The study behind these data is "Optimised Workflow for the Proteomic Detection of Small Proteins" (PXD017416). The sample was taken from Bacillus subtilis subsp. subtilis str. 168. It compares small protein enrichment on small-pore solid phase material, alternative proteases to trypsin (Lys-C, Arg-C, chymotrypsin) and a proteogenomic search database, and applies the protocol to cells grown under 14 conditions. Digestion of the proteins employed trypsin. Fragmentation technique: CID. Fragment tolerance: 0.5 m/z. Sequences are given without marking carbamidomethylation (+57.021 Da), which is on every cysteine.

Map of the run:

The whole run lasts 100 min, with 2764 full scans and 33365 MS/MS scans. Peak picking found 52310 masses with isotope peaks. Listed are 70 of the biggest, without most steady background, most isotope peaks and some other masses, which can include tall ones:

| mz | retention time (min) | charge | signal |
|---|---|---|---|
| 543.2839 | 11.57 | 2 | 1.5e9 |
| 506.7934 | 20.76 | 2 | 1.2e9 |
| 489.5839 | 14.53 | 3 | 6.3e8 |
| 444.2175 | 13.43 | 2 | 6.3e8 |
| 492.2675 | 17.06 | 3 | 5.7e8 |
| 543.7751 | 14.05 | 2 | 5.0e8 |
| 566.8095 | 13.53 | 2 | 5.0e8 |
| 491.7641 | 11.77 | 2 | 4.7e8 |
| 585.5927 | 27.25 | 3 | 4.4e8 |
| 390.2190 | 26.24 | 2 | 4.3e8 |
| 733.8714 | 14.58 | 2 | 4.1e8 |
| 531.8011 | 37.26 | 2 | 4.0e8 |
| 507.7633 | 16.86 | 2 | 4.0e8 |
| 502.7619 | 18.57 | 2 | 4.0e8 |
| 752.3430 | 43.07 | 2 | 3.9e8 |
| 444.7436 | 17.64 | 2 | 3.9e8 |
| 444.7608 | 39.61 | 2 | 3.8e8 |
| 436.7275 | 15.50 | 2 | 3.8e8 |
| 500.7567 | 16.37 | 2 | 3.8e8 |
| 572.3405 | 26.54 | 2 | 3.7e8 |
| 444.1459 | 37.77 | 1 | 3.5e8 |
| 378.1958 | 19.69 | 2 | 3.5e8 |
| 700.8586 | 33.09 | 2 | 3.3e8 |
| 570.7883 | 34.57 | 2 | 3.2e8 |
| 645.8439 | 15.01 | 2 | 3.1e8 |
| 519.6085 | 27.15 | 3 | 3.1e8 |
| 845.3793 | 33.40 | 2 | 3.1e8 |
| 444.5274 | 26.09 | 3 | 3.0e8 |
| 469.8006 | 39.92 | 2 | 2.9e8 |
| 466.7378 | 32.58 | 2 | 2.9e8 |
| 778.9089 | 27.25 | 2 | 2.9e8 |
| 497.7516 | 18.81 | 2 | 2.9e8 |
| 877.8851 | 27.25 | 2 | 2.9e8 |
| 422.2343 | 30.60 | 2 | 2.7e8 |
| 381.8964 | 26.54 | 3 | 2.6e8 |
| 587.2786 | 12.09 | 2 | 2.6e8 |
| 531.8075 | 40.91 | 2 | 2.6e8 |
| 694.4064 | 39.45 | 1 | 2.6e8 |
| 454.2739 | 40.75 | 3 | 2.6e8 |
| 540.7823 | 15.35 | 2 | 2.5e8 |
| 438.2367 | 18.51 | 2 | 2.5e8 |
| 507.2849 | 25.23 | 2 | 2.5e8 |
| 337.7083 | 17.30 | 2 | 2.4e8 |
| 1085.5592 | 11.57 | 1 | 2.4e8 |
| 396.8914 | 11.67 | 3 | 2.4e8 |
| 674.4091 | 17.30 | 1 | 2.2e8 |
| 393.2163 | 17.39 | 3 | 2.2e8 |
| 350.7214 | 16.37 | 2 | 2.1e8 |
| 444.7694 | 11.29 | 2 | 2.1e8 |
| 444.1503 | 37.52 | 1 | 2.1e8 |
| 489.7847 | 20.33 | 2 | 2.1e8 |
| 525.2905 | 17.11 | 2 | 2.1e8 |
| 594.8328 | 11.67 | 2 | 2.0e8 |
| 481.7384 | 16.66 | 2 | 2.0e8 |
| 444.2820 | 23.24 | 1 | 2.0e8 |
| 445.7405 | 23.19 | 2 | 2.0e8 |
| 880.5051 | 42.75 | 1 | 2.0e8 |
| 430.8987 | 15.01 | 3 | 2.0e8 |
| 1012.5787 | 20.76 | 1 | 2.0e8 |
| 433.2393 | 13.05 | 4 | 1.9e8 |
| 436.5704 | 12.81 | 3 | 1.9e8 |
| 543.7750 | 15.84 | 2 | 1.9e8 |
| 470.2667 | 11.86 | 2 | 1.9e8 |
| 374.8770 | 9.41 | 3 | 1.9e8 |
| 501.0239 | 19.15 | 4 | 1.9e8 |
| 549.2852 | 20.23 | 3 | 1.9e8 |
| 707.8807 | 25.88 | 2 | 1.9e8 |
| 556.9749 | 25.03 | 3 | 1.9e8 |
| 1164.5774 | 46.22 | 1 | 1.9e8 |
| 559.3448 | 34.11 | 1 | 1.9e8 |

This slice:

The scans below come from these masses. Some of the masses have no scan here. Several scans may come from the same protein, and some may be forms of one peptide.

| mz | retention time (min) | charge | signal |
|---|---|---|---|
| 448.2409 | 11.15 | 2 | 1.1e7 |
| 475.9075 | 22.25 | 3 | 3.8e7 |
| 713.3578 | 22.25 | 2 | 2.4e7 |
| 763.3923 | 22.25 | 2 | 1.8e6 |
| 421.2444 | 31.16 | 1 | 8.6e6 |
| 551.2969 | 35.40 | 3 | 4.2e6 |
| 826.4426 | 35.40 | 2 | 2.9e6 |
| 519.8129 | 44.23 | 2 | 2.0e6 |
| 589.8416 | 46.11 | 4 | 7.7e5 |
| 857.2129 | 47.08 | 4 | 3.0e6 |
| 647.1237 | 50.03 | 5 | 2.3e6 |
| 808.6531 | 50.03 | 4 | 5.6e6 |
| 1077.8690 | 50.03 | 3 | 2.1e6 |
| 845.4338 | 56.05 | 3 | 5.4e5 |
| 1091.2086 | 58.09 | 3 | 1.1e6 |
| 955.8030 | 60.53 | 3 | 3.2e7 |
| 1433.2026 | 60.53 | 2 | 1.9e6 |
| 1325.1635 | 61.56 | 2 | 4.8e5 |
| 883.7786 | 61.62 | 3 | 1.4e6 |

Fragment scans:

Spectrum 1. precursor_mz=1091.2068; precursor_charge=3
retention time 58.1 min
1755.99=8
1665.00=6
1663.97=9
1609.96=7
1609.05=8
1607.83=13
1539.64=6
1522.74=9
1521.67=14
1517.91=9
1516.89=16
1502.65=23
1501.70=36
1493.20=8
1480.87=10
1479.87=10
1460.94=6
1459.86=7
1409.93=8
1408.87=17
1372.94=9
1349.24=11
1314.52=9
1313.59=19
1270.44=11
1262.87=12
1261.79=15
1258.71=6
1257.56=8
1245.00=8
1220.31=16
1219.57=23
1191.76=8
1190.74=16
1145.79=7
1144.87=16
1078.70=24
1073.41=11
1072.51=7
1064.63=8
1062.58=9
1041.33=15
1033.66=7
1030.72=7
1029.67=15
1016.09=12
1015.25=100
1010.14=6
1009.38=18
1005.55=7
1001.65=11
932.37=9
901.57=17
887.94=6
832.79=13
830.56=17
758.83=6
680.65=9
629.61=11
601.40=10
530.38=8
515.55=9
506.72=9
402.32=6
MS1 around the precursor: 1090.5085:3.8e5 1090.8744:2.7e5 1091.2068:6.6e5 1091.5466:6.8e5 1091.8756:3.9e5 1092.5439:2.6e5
Peptide call: LDLASYRELEAFAQFGSDLDQATQAKLNR at M+1 (likely, 80%) or LDLASYRELEAFAQ[Deamidated]FGSDLDQATQAKLNR (long shot, 5%)
A deamidated peptide is hard to tell from a heavier isotope of the unmodified one.
From: ATP synthase subunit alpha (atpA, P37808)
Fragment annotation (best match): 402.32 [y3], 506.72 [y14³⁺], 515.55 [y9²⁺], 530.38 [y4], 601.40 [y5], 629.61 [y11²⁺], 758.83 [y14²⁺], 830.56 [y7], 832.79 [y15²⁺], 901.57 [y8], 932.37 [y17²⁺], 1005.55 [y18²⁺], 1015.25 [y27³⁺], 1029.67 [y9], 1030.72 [y9 isotope], 1033.66 [a9], 1041.33 [y19²⁺], 1190.74 [b10], 1191.76 [b10 isotope], 1261.79 [b11], 1262.87 [b11 isotope], 1372.94 [y12], 1408.87 [b12], 1409.93 [b12 isotope], 1459.86 [y13], 1460.94 [y13 isotope], 1479.87 [b13], 1480.87 [b13 isotope], 1516.89 [y14], 1517.91 [y14 isotope], 1607.83 [b14], 1663.97 [y15], 1665.00 [y15 isotope]

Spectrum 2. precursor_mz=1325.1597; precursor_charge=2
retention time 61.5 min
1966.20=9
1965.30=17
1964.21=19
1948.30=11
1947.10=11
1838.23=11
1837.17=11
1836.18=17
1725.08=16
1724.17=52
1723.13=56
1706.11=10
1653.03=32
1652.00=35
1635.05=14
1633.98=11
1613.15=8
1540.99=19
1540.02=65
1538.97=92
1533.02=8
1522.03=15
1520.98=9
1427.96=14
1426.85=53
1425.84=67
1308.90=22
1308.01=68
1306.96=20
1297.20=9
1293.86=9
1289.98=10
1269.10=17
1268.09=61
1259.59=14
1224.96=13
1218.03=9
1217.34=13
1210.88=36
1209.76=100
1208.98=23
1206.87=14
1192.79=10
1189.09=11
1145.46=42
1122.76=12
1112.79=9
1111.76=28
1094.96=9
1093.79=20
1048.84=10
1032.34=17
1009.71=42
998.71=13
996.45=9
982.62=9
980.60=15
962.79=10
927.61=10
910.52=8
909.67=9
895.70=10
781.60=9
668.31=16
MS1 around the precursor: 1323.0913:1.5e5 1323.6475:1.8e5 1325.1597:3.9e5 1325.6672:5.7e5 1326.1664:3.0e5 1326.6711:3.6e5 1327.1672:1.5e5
Peptide call: DTGSPEVQIAILTDSINNLNEHLR (near certain, 99%)
From: Small ribosomal subunit protein uS15 (rpsO, P21473)
Fragment annotation: 781.60 [y6], 895.70 [y7], 909.67 [b9-H2O or y16-H2O²⁺], 927.61 [b9], 980.60 [b10-H2O], 982.62 [y17²⁺], 998.71 [b10], 1009.71 [y8], 1032.34 [y18²⁺], 1093.79 [b11-H2O], 1094.96 [b11-H2O isotope], 1111.76 [b11], 1112.79 [b11 isotope], 1122.76 [y9], 1145.46 [y20²⁺], 1192.79 [y10-NH3], 1206.87 [b12-H2O], 1209.76 [y10], 1210.88 [y10 isotope], 1217.34 [y22²⁺], 1224.96 [b12], 1268.09 [y23²⁺], 1425.84 [y12], 1426.85 [y12 isotope], 1520.98 [y13-H2O], 1538.97 [y13], 1540.02 [y13 isotope], 1633.98 [y14-H2O], 1635.05 [y14-NH3], 1652.00 [y14], 1653.03 [y14 isotope], 1723.13 [y15], 1724.17 [y15 isotope], 1836.18 [y16], 1837.17 [y16 isotope], 1964.21 [y17], 1965.30 [y17 isotope]

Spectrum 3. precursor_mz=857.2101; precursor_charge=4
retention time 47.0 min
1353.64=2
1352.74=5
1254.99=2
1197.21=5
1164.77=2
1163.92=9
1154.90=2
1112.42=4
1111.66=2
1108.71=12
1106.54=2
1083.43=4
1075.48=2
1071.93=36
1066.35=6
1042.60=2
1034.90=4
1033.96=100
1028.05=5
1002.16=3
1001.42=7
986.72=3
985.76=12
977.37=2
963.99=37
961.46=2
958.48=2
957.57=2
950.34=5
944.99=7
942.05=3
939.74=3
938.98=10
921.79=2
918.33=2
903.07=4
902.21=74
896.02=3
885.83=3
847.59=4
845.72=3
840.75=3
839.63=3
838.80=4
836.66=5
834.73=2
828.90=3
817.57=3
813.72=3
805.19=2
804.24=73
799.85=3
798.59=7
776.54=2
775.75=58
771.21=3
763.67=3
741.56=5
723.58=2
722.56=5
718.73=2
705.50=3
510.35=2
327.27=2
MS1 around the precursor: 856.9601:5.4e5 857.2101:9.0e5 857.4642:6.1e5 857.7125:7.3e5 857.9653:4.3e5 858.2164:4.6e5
Peptide call: no reliable match

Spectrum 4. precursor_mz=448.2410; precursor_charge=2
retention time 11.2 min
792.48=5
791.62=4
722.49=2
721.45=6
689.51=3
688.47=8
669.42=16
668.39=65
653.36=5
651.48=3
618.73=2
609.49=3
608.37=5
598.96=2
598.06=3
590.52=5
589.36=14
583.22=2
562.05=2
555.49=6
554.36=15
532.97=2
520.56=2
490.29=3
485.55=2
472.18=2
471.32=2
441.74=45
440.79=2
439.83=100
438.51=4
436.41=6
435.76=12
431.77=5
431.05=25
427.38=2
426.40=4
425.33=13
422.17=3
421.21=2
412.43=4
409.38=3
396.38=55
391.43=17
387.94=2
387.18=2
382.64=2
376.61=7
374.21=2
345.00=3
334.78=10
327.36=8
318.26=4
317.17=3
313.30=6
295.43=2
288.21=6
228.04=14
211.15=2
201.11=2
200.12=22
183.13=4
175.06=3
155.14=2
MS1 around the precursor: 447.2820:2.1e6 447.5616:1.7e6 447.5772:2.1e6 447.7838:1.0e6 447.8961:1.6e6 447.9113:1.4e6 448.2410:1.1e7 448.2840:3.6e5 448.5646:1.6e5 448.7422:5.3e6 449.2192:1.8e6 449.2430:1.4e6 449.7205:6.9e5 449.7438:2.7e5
Peptide call: NLNEHLR (near certain, 99%)
From: Small ribosomal subunit protein uS15 (rpsO, P21473)
Fragment annotation: 200.12 [a2], 211.15 [b2-NH3], 228.04 [b2], 288.21 [y2], 334.78 [y5²⁺], 391.43 [y6²⁺], 425.33 [y3], 426.40 [y3 isotope], 471.32 [b4], 554.36 [y4], 555.49 [y4 isotope], 608.37 [b5], 609.49 [b5 isotope], 668.39 [y5], 669.42 [y5 isotope], 721.45 [b6], 722.49 [b6 isotope]

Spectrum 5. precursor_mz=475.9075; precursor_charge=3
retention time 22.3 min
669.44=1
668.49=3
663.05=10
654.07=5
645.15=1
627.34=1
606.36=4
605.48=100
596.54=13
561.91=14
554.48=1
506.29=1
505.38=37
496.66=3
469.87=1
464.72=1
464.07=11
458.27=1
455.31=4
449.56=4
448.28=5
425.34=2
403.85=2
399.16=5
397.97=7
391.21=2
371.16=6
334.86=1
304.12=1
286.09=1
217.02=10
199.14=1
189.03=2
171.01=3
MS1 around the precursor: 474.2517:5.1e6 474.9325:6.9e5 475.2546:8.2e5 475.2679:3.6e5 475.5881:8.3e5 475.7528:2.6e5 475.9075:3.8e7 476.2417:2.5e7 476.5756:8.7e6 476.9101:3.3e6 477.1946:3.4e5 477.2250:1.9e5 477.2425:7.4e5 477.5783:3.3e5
Peptide call: TDSINNLNEHLR (near certain, 99%)
From: Small ribosomal subunit protein uS15 (rpsO, P21473)
Fragment annotation: 217.02 [b2], 391.21 [y6²⁺], 448.28 [y7²⁺], 505.38 [y8²⁺], 561.91 [y9²⁺], 596.54 [y10-H2O²⁺], 605.48 [y10²⁺], 663.05 [y11²⁺], 668.49 [y5], 669.44 [y5 isotope]

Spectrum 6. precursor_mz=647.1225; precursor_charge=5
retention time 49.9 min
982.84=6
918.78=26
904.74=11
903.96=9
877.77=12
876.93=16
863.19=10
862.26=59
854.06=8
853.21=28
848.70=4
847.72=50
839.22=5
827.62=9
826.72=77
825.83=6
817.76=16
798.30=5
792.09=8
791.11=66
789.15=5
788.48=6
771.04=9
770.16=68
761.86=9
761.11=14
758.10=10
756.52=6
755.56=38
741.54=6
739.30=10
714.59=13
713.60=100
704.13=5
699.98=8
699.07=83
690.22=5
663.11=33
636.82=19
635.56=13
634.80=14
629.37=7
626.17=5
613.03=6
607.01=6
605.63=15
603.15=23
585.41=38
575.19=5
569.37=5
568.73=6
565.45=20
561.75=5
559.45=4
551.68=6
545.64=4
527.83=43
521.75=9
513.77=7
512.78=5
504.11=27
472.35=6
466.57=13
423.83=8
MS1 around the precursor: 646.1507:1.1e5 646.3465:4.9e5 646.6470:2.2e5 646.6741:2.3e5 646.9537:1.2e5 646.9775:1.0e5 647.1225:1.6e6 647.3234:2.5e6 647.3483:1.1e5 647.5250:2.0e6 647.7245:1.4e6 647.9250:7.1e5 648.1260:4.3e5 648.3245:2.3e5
Peptide call: KTHESDTGSPEVQIAILTDSINNLNEHLR (very likely, 90%)
From: Small ribosomal subunit protein uS15 (rpsO, P21473)
Fragment annotation: 504.11 [b14³⁺], 527.83 [b15³⁺], 565.45 [b16³⁺ or b5-H2O], 585.41 [b11²⁺], 603.15 [b17³⁺], 634.80 [b12²⁺], 636.82 [b18³⁺], 663.11 [y11²⁺], 699.07 [b13²⁺], 713.60 [y12²⁺], 755.56 [b14²⁺], 770.16 [y13²⁺], 791.11 [b15²⁺], 826.72 [y14²⁺], 847.72 [b16²⁺], 862.26 [y15²⁺], 903.96 [b17²⁺], 918.78 [y16²⁺]

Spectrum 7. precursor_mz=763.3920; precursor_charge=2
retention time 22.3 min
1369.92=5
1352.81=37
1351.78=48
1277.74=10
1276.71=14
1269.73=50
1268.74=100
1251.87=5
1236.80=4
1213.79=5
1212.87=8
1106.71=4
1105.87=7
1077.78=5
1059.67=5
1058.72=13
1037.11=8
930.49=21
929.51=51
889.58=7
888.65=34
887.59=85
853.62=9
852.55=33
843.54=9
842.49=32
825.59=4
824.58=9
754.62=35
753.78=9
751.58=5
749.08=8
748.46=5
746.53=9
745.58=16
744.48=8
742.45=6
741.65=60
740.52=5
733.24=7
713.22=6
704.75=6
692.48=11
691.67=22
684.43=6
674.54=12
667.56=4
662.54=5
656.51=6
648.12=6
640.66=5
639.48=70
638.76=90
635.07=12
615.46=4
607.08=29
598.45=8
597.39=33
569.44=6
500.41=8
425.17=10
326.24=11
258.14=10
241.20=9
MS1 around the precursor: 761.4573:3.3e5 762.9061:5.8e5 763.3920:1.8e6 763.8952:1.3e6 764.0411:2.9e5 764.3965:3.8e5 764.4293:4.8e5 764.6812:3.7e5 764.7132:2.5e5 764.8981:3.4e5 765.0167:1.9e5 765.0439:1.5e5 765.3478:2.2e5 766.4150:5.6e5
Peptide call: TRPIESPAPGVMDR (near certain, 99%)
From: ATP synthase subunit alpha (atpA, P37808)
Fragment annotation: 241.20 [b2-NH3], 258.14 [b2], 569.44 [a5], 597.39 [b5], 598.45 [b5 isotope], 635.07 [y12²⁺], 656.51 [a6], 674.54 [y6], 684.43 [b6], 745.58 [y7], 746.53 [y7 isotope], 754.62 [prec-H2O²⁺], 824.58 [a8 or y8-H2O], 842.49 [y8], 843.54 [y8 isotope], 852.55 [b8], 853.62 [b8 isotope], 929.51 [y9], 930.49 [y9 isotope], 1058.72 [y10], 1059.67 [y10 isotope], 1077.78 [a11], 1105.87 [b11], 1106.71 [b11 isotope], 1236.80 [b12], 1268.74 [y12], 1269.73 [y12 isotope], 1351.78 [b13], 1352.81 [b13 isotope]

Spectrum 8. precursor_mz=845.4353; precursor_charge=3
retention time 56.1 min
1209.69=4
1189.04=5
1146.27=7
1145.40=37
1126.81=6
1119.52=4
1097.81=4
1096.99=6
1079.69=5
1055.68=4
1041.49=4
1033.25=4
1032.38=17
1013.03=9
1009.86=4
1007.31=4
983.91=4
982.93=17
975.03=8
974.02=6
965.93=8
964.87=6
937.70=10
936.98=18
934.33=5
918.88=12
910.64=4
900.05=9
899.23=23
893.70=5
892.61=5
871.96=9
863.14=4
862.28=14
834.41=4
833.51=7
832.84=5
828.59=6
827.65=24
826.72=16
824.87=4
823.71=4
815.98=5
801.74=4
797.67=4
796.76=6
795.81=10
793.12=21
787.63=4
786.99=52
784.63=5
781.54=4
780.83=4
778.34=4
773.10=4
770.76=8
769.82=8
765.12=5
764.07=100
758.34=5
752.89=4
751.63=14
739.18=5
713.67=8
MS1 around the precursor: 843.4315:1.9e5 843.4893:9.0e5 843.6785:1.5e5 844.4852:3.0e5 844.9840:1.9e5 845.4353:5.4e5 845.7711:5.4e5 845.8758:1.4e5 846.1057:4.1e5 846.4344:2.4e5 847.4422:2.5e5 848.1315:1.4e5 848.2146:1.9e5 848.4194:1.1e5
Relative to scan 2, this peptide measures about 115.02 Da lighter. Recurring here: scan 2's y6, y10, y17²⁺, y18²⁺ and y20²⁺.
Peptide call: TGSPEVQIAILTDSINNLNEHLR (near certain, 99%)
From: Small ribosomal subunit protein uS15 (rpsO, P21473)
Fragment annotation: 713.67 [y12²⁺], 769.82 [y13²⁺], 781.54 [y6], 786.99 [y21-H2O³⁺], 793.12 [y21³⁺], 826.72 [y14²⁺], 862.28 [y15²⁺], 918.88 [y16²⁺], 982.93 [y17²⁺], 1032.38 [y18²⁺], 1145.40 [y20²⁺], 1209.69 [y10]

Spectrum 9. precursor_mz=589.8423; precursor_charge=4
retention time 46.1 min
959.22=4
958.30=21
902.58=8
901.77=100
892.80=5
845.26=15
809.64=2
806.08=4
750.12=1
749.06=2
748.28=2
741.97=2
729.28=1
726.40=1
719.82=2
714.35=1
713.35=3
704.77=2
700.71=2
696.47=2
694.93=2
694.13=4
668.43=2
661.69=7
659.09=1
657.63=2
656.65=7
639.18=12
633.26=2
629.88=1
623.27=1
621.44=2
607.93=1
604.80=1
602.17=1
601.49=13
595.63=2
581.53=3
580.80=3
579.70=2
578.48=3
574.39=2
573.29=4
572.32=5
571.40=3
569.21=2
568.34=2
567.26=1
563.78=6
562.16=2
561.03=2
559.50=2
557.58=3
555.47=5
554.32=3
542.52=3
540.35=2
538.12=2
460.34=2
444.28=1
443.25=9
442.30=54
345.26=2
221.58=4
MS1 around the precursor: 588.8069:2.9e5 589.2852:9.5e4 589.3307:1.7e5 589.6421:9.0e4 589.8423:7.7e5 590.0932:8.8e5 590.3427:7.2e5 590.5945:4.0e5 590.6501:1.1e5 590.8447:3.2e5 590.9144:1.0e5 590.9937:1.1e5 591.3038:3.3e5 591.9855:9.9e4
Peptide call: KSVHEPLQTGIKAIDALIPIGR (very likely, 90%)
From: ATP synthase subunit alpha (atpA, P37808)
Fragment annotation: 345.26 [y3], 442.30 [y4], 443.25 [y4 isotope], 555.47 [y5], 581.53 [b5], 601.49 [b17³⁺], 639.18 [b18³⁺], 845.26 [b16²⁺], 901.77 [b17²⁺], 958.30 [b18²⁺]

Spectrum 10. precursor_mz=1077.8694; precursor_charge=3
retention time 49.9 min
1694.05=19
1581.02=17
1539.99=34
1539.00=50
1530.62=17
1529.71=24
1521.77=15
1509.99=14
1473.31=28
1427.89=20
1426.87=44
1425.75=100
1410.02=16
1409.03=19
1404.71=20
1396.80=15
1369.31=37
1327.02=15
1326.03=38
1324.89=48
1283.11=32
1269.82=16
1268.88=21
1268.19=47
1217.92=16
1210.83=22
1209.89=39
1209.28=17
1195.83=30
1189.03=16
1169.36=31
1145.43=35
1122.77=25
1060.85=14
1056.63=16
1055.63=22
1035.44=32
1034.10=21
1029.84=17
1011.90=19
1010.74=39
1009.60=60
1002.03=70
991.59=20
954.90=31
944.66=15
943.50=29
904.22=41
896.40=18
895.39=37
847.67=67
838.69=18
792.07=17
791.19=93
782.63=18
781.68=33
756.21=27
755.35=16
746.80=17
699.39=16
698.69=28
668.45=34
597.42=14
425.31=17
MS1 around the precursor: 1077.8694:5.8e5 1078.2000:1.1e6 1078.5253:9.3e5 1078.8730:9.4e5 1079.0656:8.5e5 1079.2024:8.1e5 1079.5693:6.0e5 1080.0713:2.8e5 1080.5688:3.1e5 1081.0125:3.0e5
The same neutral mass as scan 6, at another charge and at about the same time. Recurring here: that scan's b14²⁺, b15²⁺, b16²⁺ and b17²⁺.
Peptide call: KTHESDTGSPEVQIAILTDSINNLNEHLR (near certain, 99%)
From: Small ribosomal subunit protein uS15 (rpsO, P21473)
Fragment annotation: 425.31 [y3], 668.45 [y5], 755.35 [b14²⁺], 781.68 [y6], 782.63 [y6 isotope], 791.19 [b15²⁺], 847.67 [b16²⁺], 895.39 [y7], 896.40 [y7 isotope], 904.22 [b17²⁺], 943.50 [b9], 944.66 [b9 isotope], 954.90 [b18²⁺], 991.59 [y8-H2O], 1009.60 [y8], 1010.74 [y8 isotope], 1035.44 [y28³⁺], 1055.63 [b20²⁺], 1122.77 [y9], 1145.43 [y20²⁺], 1169.36 [b22²⁺], 1189.03 [y21²⁺], 1209.89 [y10], 1210.83 [y10 isotope], 1268.88 [b12], 1269.82 [b12 isotope], 1283.11 [b24²⁺], 1324.89 [y11], 1326.03 [y11 isotope], 1396.80 [b13], 1425.75 [y12], 1426.87 [y12 isotope], 1509.99 [b14], 1521.77 [y13-NH3], 1529.71 [b28²⁺], 1539.00 [y13], 1539.99 [y13 isotope], 1581.02 [b15], 1694.05 [b16]

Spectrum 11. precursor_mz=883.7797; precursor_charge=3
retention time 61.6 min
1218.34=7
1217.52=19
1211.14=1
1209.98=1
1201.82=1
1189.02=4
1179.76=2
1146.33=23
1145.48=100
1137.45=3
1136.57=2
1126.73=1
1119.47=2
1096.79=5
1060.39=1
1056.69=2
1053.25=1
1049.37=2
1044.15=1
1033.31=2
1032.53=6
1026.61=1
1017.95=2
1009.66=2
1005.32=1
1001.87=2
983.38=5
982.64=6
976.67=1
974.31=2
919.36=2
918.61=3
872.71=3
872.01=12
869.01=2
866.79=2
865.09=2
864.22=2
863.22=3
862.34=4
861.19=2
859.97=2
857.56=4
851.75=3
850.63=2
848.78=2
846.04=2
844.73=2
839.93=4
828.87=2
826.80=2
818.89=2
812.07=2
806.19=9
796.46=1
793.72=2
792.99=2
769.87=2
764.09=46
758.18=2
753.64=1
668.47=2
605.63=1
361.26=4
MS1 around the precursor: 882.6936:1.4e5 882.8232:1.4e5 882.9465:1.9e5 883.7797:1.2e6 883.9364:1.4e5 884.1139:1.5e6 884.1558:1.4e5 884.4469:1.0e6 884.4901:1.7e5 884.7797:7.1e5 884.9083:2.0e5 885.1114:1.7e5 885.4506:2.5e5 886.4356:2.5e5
The same neutral mass as scan 2, at another charge and at about the same time. The peaks in common include that scan's y8, y20²⁺ and y22²⁺.
Peptide call: DTGSPEVQIAILTDSINNLNEHLR (near certain, 99%)
From: Small ribosomal subunit protein uS15 (rpsO, P21473)
Fragment annotation: 361.26 [b4], 764.09 [y20³⁺ or b15²⁺], 806.19 [y22-H2O³⁺ or y22-NH3³⁺], 918.61 [y16²⁺], 1009.66 [y8], 1096.79 [y19²⁺], 1145.48 [y20²⁺], 1217.52 [y22²⁺]

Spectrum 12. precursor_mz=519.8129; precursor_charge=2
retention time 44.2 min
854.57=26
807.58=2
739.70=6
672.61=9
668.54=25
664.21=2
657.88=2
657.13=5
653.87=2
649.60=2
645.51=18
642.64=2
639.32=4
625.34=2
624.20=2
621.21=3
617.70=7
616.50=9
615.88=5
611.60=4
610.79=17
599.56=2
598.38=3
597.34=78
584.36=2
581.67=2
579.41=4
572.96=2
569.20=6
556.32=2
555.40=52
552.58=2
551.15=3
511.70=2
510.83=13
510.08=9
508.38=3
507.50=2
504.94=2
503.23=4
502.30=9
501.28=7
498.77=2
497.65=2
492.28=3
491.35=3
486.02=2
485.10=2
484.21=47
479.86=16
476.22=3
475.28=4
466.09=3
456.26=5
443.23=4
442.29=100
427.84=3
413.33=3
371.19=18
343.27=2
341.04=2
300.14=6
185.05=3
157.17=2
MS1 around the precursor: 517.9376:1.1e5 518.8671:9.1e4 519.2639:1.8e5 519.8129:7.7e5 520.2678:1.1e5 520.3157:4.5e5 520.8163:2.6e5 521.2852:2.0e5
Peptide call: AIDALIPIGR (near certain, 99%)
From: ATP synthase subunit alpha (atpA, P37808)
Fragment annotation: 185.05 [b2], 300.14 [b3], 343.27 [a4], 371.19 [b4], 442.29 [y4], 443.23 [y4 isotope], 456.26 [a5], 484.21 [b5], 485.10 [b5 isotope], 510.83 [prec-H2O²⁺], 555.40 [y5], 556.32 [y5 isotope], 579.41 [b6-H2O], 597.34 [b6], 598.38 [b6 isotope], 668.54 [y6], 807.58 [b8], 854.57 [y8]

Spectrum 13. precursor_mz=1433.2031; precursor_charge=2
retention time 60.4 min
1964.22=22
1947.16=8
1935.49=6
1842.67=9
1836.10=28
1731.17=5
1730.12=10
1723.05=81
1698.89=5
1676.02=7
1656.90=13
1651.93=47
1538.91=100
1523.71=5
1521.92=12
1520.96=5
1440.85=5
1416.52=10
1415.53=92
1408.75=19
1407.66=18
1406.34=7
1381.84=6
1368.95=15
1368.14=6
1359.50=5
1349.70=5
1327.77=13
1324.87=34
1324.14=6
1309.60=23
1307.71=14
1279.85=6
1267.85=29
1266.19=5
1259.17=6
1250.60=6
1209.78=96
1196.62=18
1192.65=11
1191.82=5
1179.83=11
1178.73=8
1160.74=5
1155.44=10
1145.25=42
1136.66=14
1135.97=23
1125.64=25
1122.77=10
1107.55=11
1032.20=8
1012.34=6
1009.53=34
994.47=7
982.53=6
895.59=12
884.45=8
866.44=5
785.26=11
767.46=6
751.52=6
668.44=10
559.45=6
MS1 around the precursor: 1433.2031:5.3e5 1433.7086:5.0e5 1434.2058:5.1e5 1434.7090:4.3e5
Compared with scan 2, the neutral mass is about 216.09 Da heavier. Recurring here: scan 2's y13, y14, y15, y16, y17, y18²⁺, y20²⁺ and y23²⁺. Moved by the same mass: that scan's b11 to 1327.77 (b13 here), b12 to 1440.85 (b14 here).
Peptide call: ESDTGSPEVQIAILTDSINNLNEHLR (near certain, 99%)
From: Small ribosomal subunit protein uS15 (rpsO, P21473)
Fragment annotation: 559.45 [b6-H2O], 668.44 [y5], 884.45 [b9-H2O], 895.59 [y7], 1009.53 [y8], 1032.20 [y18²⁺], 1122.77 [y9], 1125.64 [b11-H2O], 1145.25 [y20²⁺], 1179.83 [y21-H2O²⁺], 1191.82 [y10-H2O], 1192.65 [y10-NH3], 1196.62 [b12-H2O], 1209.78 [y10], 1267.85 [y23²⁺], 1307.71 [y11-NH3], 1324.87 [y11], 1327.77 [b13], 1368.95 [y25²⁺], 1408.75 [y12-NH3], 1440.85 [b14], 1520.96 [y13-H2O], 1521.92 [y13-NH3], 1538.91 [y13], 1651.93 [y14], 1656.90 [b16], 1723.05 [y15], 1836.10 [y16], 1947.16 [y17-NH3], 1964.22 [y17]

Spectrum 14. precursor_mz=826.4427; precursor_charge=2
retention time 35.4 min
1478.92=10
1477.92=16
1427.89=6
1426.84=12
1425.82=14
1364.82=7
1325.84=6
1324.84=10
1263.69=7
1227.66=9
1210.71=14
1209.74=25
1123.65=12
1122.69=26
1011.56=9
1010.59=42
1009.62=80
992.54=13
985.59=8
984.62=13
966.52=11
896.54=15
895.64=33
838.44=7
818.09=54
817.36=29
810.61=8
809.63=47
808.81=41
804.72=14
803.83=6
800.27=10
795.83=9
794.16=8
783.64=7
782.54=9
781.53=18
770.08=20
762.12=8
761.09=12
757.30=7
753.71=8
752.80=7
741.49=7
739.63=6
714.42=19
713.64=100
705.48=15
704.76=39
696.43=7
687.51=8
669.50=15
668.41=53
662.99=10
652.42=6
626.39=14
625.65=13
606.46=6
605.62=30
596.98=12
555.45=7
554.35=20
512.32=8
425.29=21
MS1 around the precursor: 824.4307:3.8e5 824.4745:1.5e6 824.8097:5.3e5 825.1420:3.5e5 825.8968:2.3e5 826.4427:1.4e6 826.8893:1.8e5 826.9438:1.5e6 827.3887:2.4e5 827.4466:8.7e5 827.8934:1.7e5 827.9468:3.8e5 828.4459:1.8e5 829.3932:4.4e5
Relative to scan 5, the neutral mass is about 226.17 Da heavier. Shared peaks include scan 5's y5, y10²⁺ and y11²⁺.
Peptide call: ILTDSINNLNEHLR (near certain, 99%)
From: Small ribosomal subunit protein uS15 (rpsO, P21473)
Fragment annotation: 425.29 [b4-H2O or y3], 512.32 [b5-H2O], 554.35 [y4], 555.45 [y4 isotope], 605.62 [y10²⁺], 662.99 [y11²⁺], 668.41 [y5], 669.50 [y5 isotope], 713.64 [y12²⁺], 761.09 [y13-H2O²⁺], 770.08 [y13²⁺], 781.53 [y6], 782.54 [y6 isotope], 817.36 [prec-H2O²⁺], 895.64 [y7], 896.54 [y7 isotope], 966.52 [b9-H2O], 984.62 [b9], 985.59 [b9 isotope], 992.54 [y8-NH3], 1009.62 [y8], 1010.59 [y8 isotope], 1122.69 [y9], 1123.65 [y9 isotope], 1209.74 [y10], 1227.66 [b11], 1324.84 [y11], 1325.84 [y11 isotope], 1364.82 [b12], 1425.82 [y12], 1426.84 [y12 isotope], 1477.92 [b13], 1478.92 [b13 isotope]

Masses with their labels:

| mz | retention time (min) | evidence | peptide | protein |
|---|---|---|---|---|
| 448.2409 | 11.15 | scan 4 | NLNEHLR | rpsO |
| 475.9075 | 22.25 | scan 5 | TDSINNLNEHLR | rpsO |
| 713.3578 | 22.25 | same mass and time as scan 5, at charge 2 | TDSINNLNEHLR | rpsO |
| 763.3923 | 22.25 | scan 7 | TRPIESPAPGVMDR | atpA |
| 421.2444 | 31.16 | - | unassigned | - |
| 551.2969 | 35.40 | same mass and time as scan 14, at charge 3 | ILTDSINNLNEHLR | rpsO |
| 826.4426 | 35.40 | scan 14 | ILTDSINNLNEHLR | rpsO |
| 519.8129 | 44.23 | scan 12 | AIDALIPIGR | atpA |
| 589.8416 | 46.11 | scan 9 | KSVHEPLQTGIKAIDALIPIGR | atpA |
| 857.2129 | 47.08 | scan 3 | unassigned | - |
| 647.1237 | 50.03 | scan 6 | KTHESDTGSPEVQIAILTDSINNLNEHLR | rpsO |
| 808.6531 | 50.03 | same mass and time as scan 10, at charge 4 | KTHESDTGSPEVQIAILTDSINNLNEHLR | rpsO |
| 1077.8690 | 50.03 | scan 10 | KTHESDTGSPEVQIAILTDSINNLNEHLR | rpsO |
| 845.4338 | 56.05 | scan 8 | TGSPEVQIAILTDSINNLNEHLR | rpsO |
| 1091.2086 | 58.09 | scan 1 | LDLASYRELEAFAQFGSDLDQATQAKLNR at M+1 (uncertain) | atpA |
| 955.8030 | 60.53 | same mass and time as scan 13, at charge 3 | ESDTGSPEVQIAILTDSINNLNEHLR | rpsO |
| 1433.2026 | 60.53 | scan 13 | ESDTGSPEVQIAILTDSINNLNEHLR | rpsO |
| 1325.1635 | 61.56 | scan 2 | DTGSPEVQIAILTDSINNLNEHLR | rpsO |
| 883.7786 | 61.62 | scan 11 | DTGSPEVQIAILTDSINNLNEHLR | rpsO |

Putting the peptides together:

- Scans 1, 7, 9 and 12: 4 peptides of ATP synthase subunit alpha (atpA, P37808). These scans cover residues 126-161 and 384-412 of its 502 residues.
- Scans 2, 4, 5, 6, 8, 10, 11, 13 and 14: 7 peptides of Small ribosomal subunit protein uS15 (rpsO, P21473). These scans cover residues 16-44 of its 89 residues.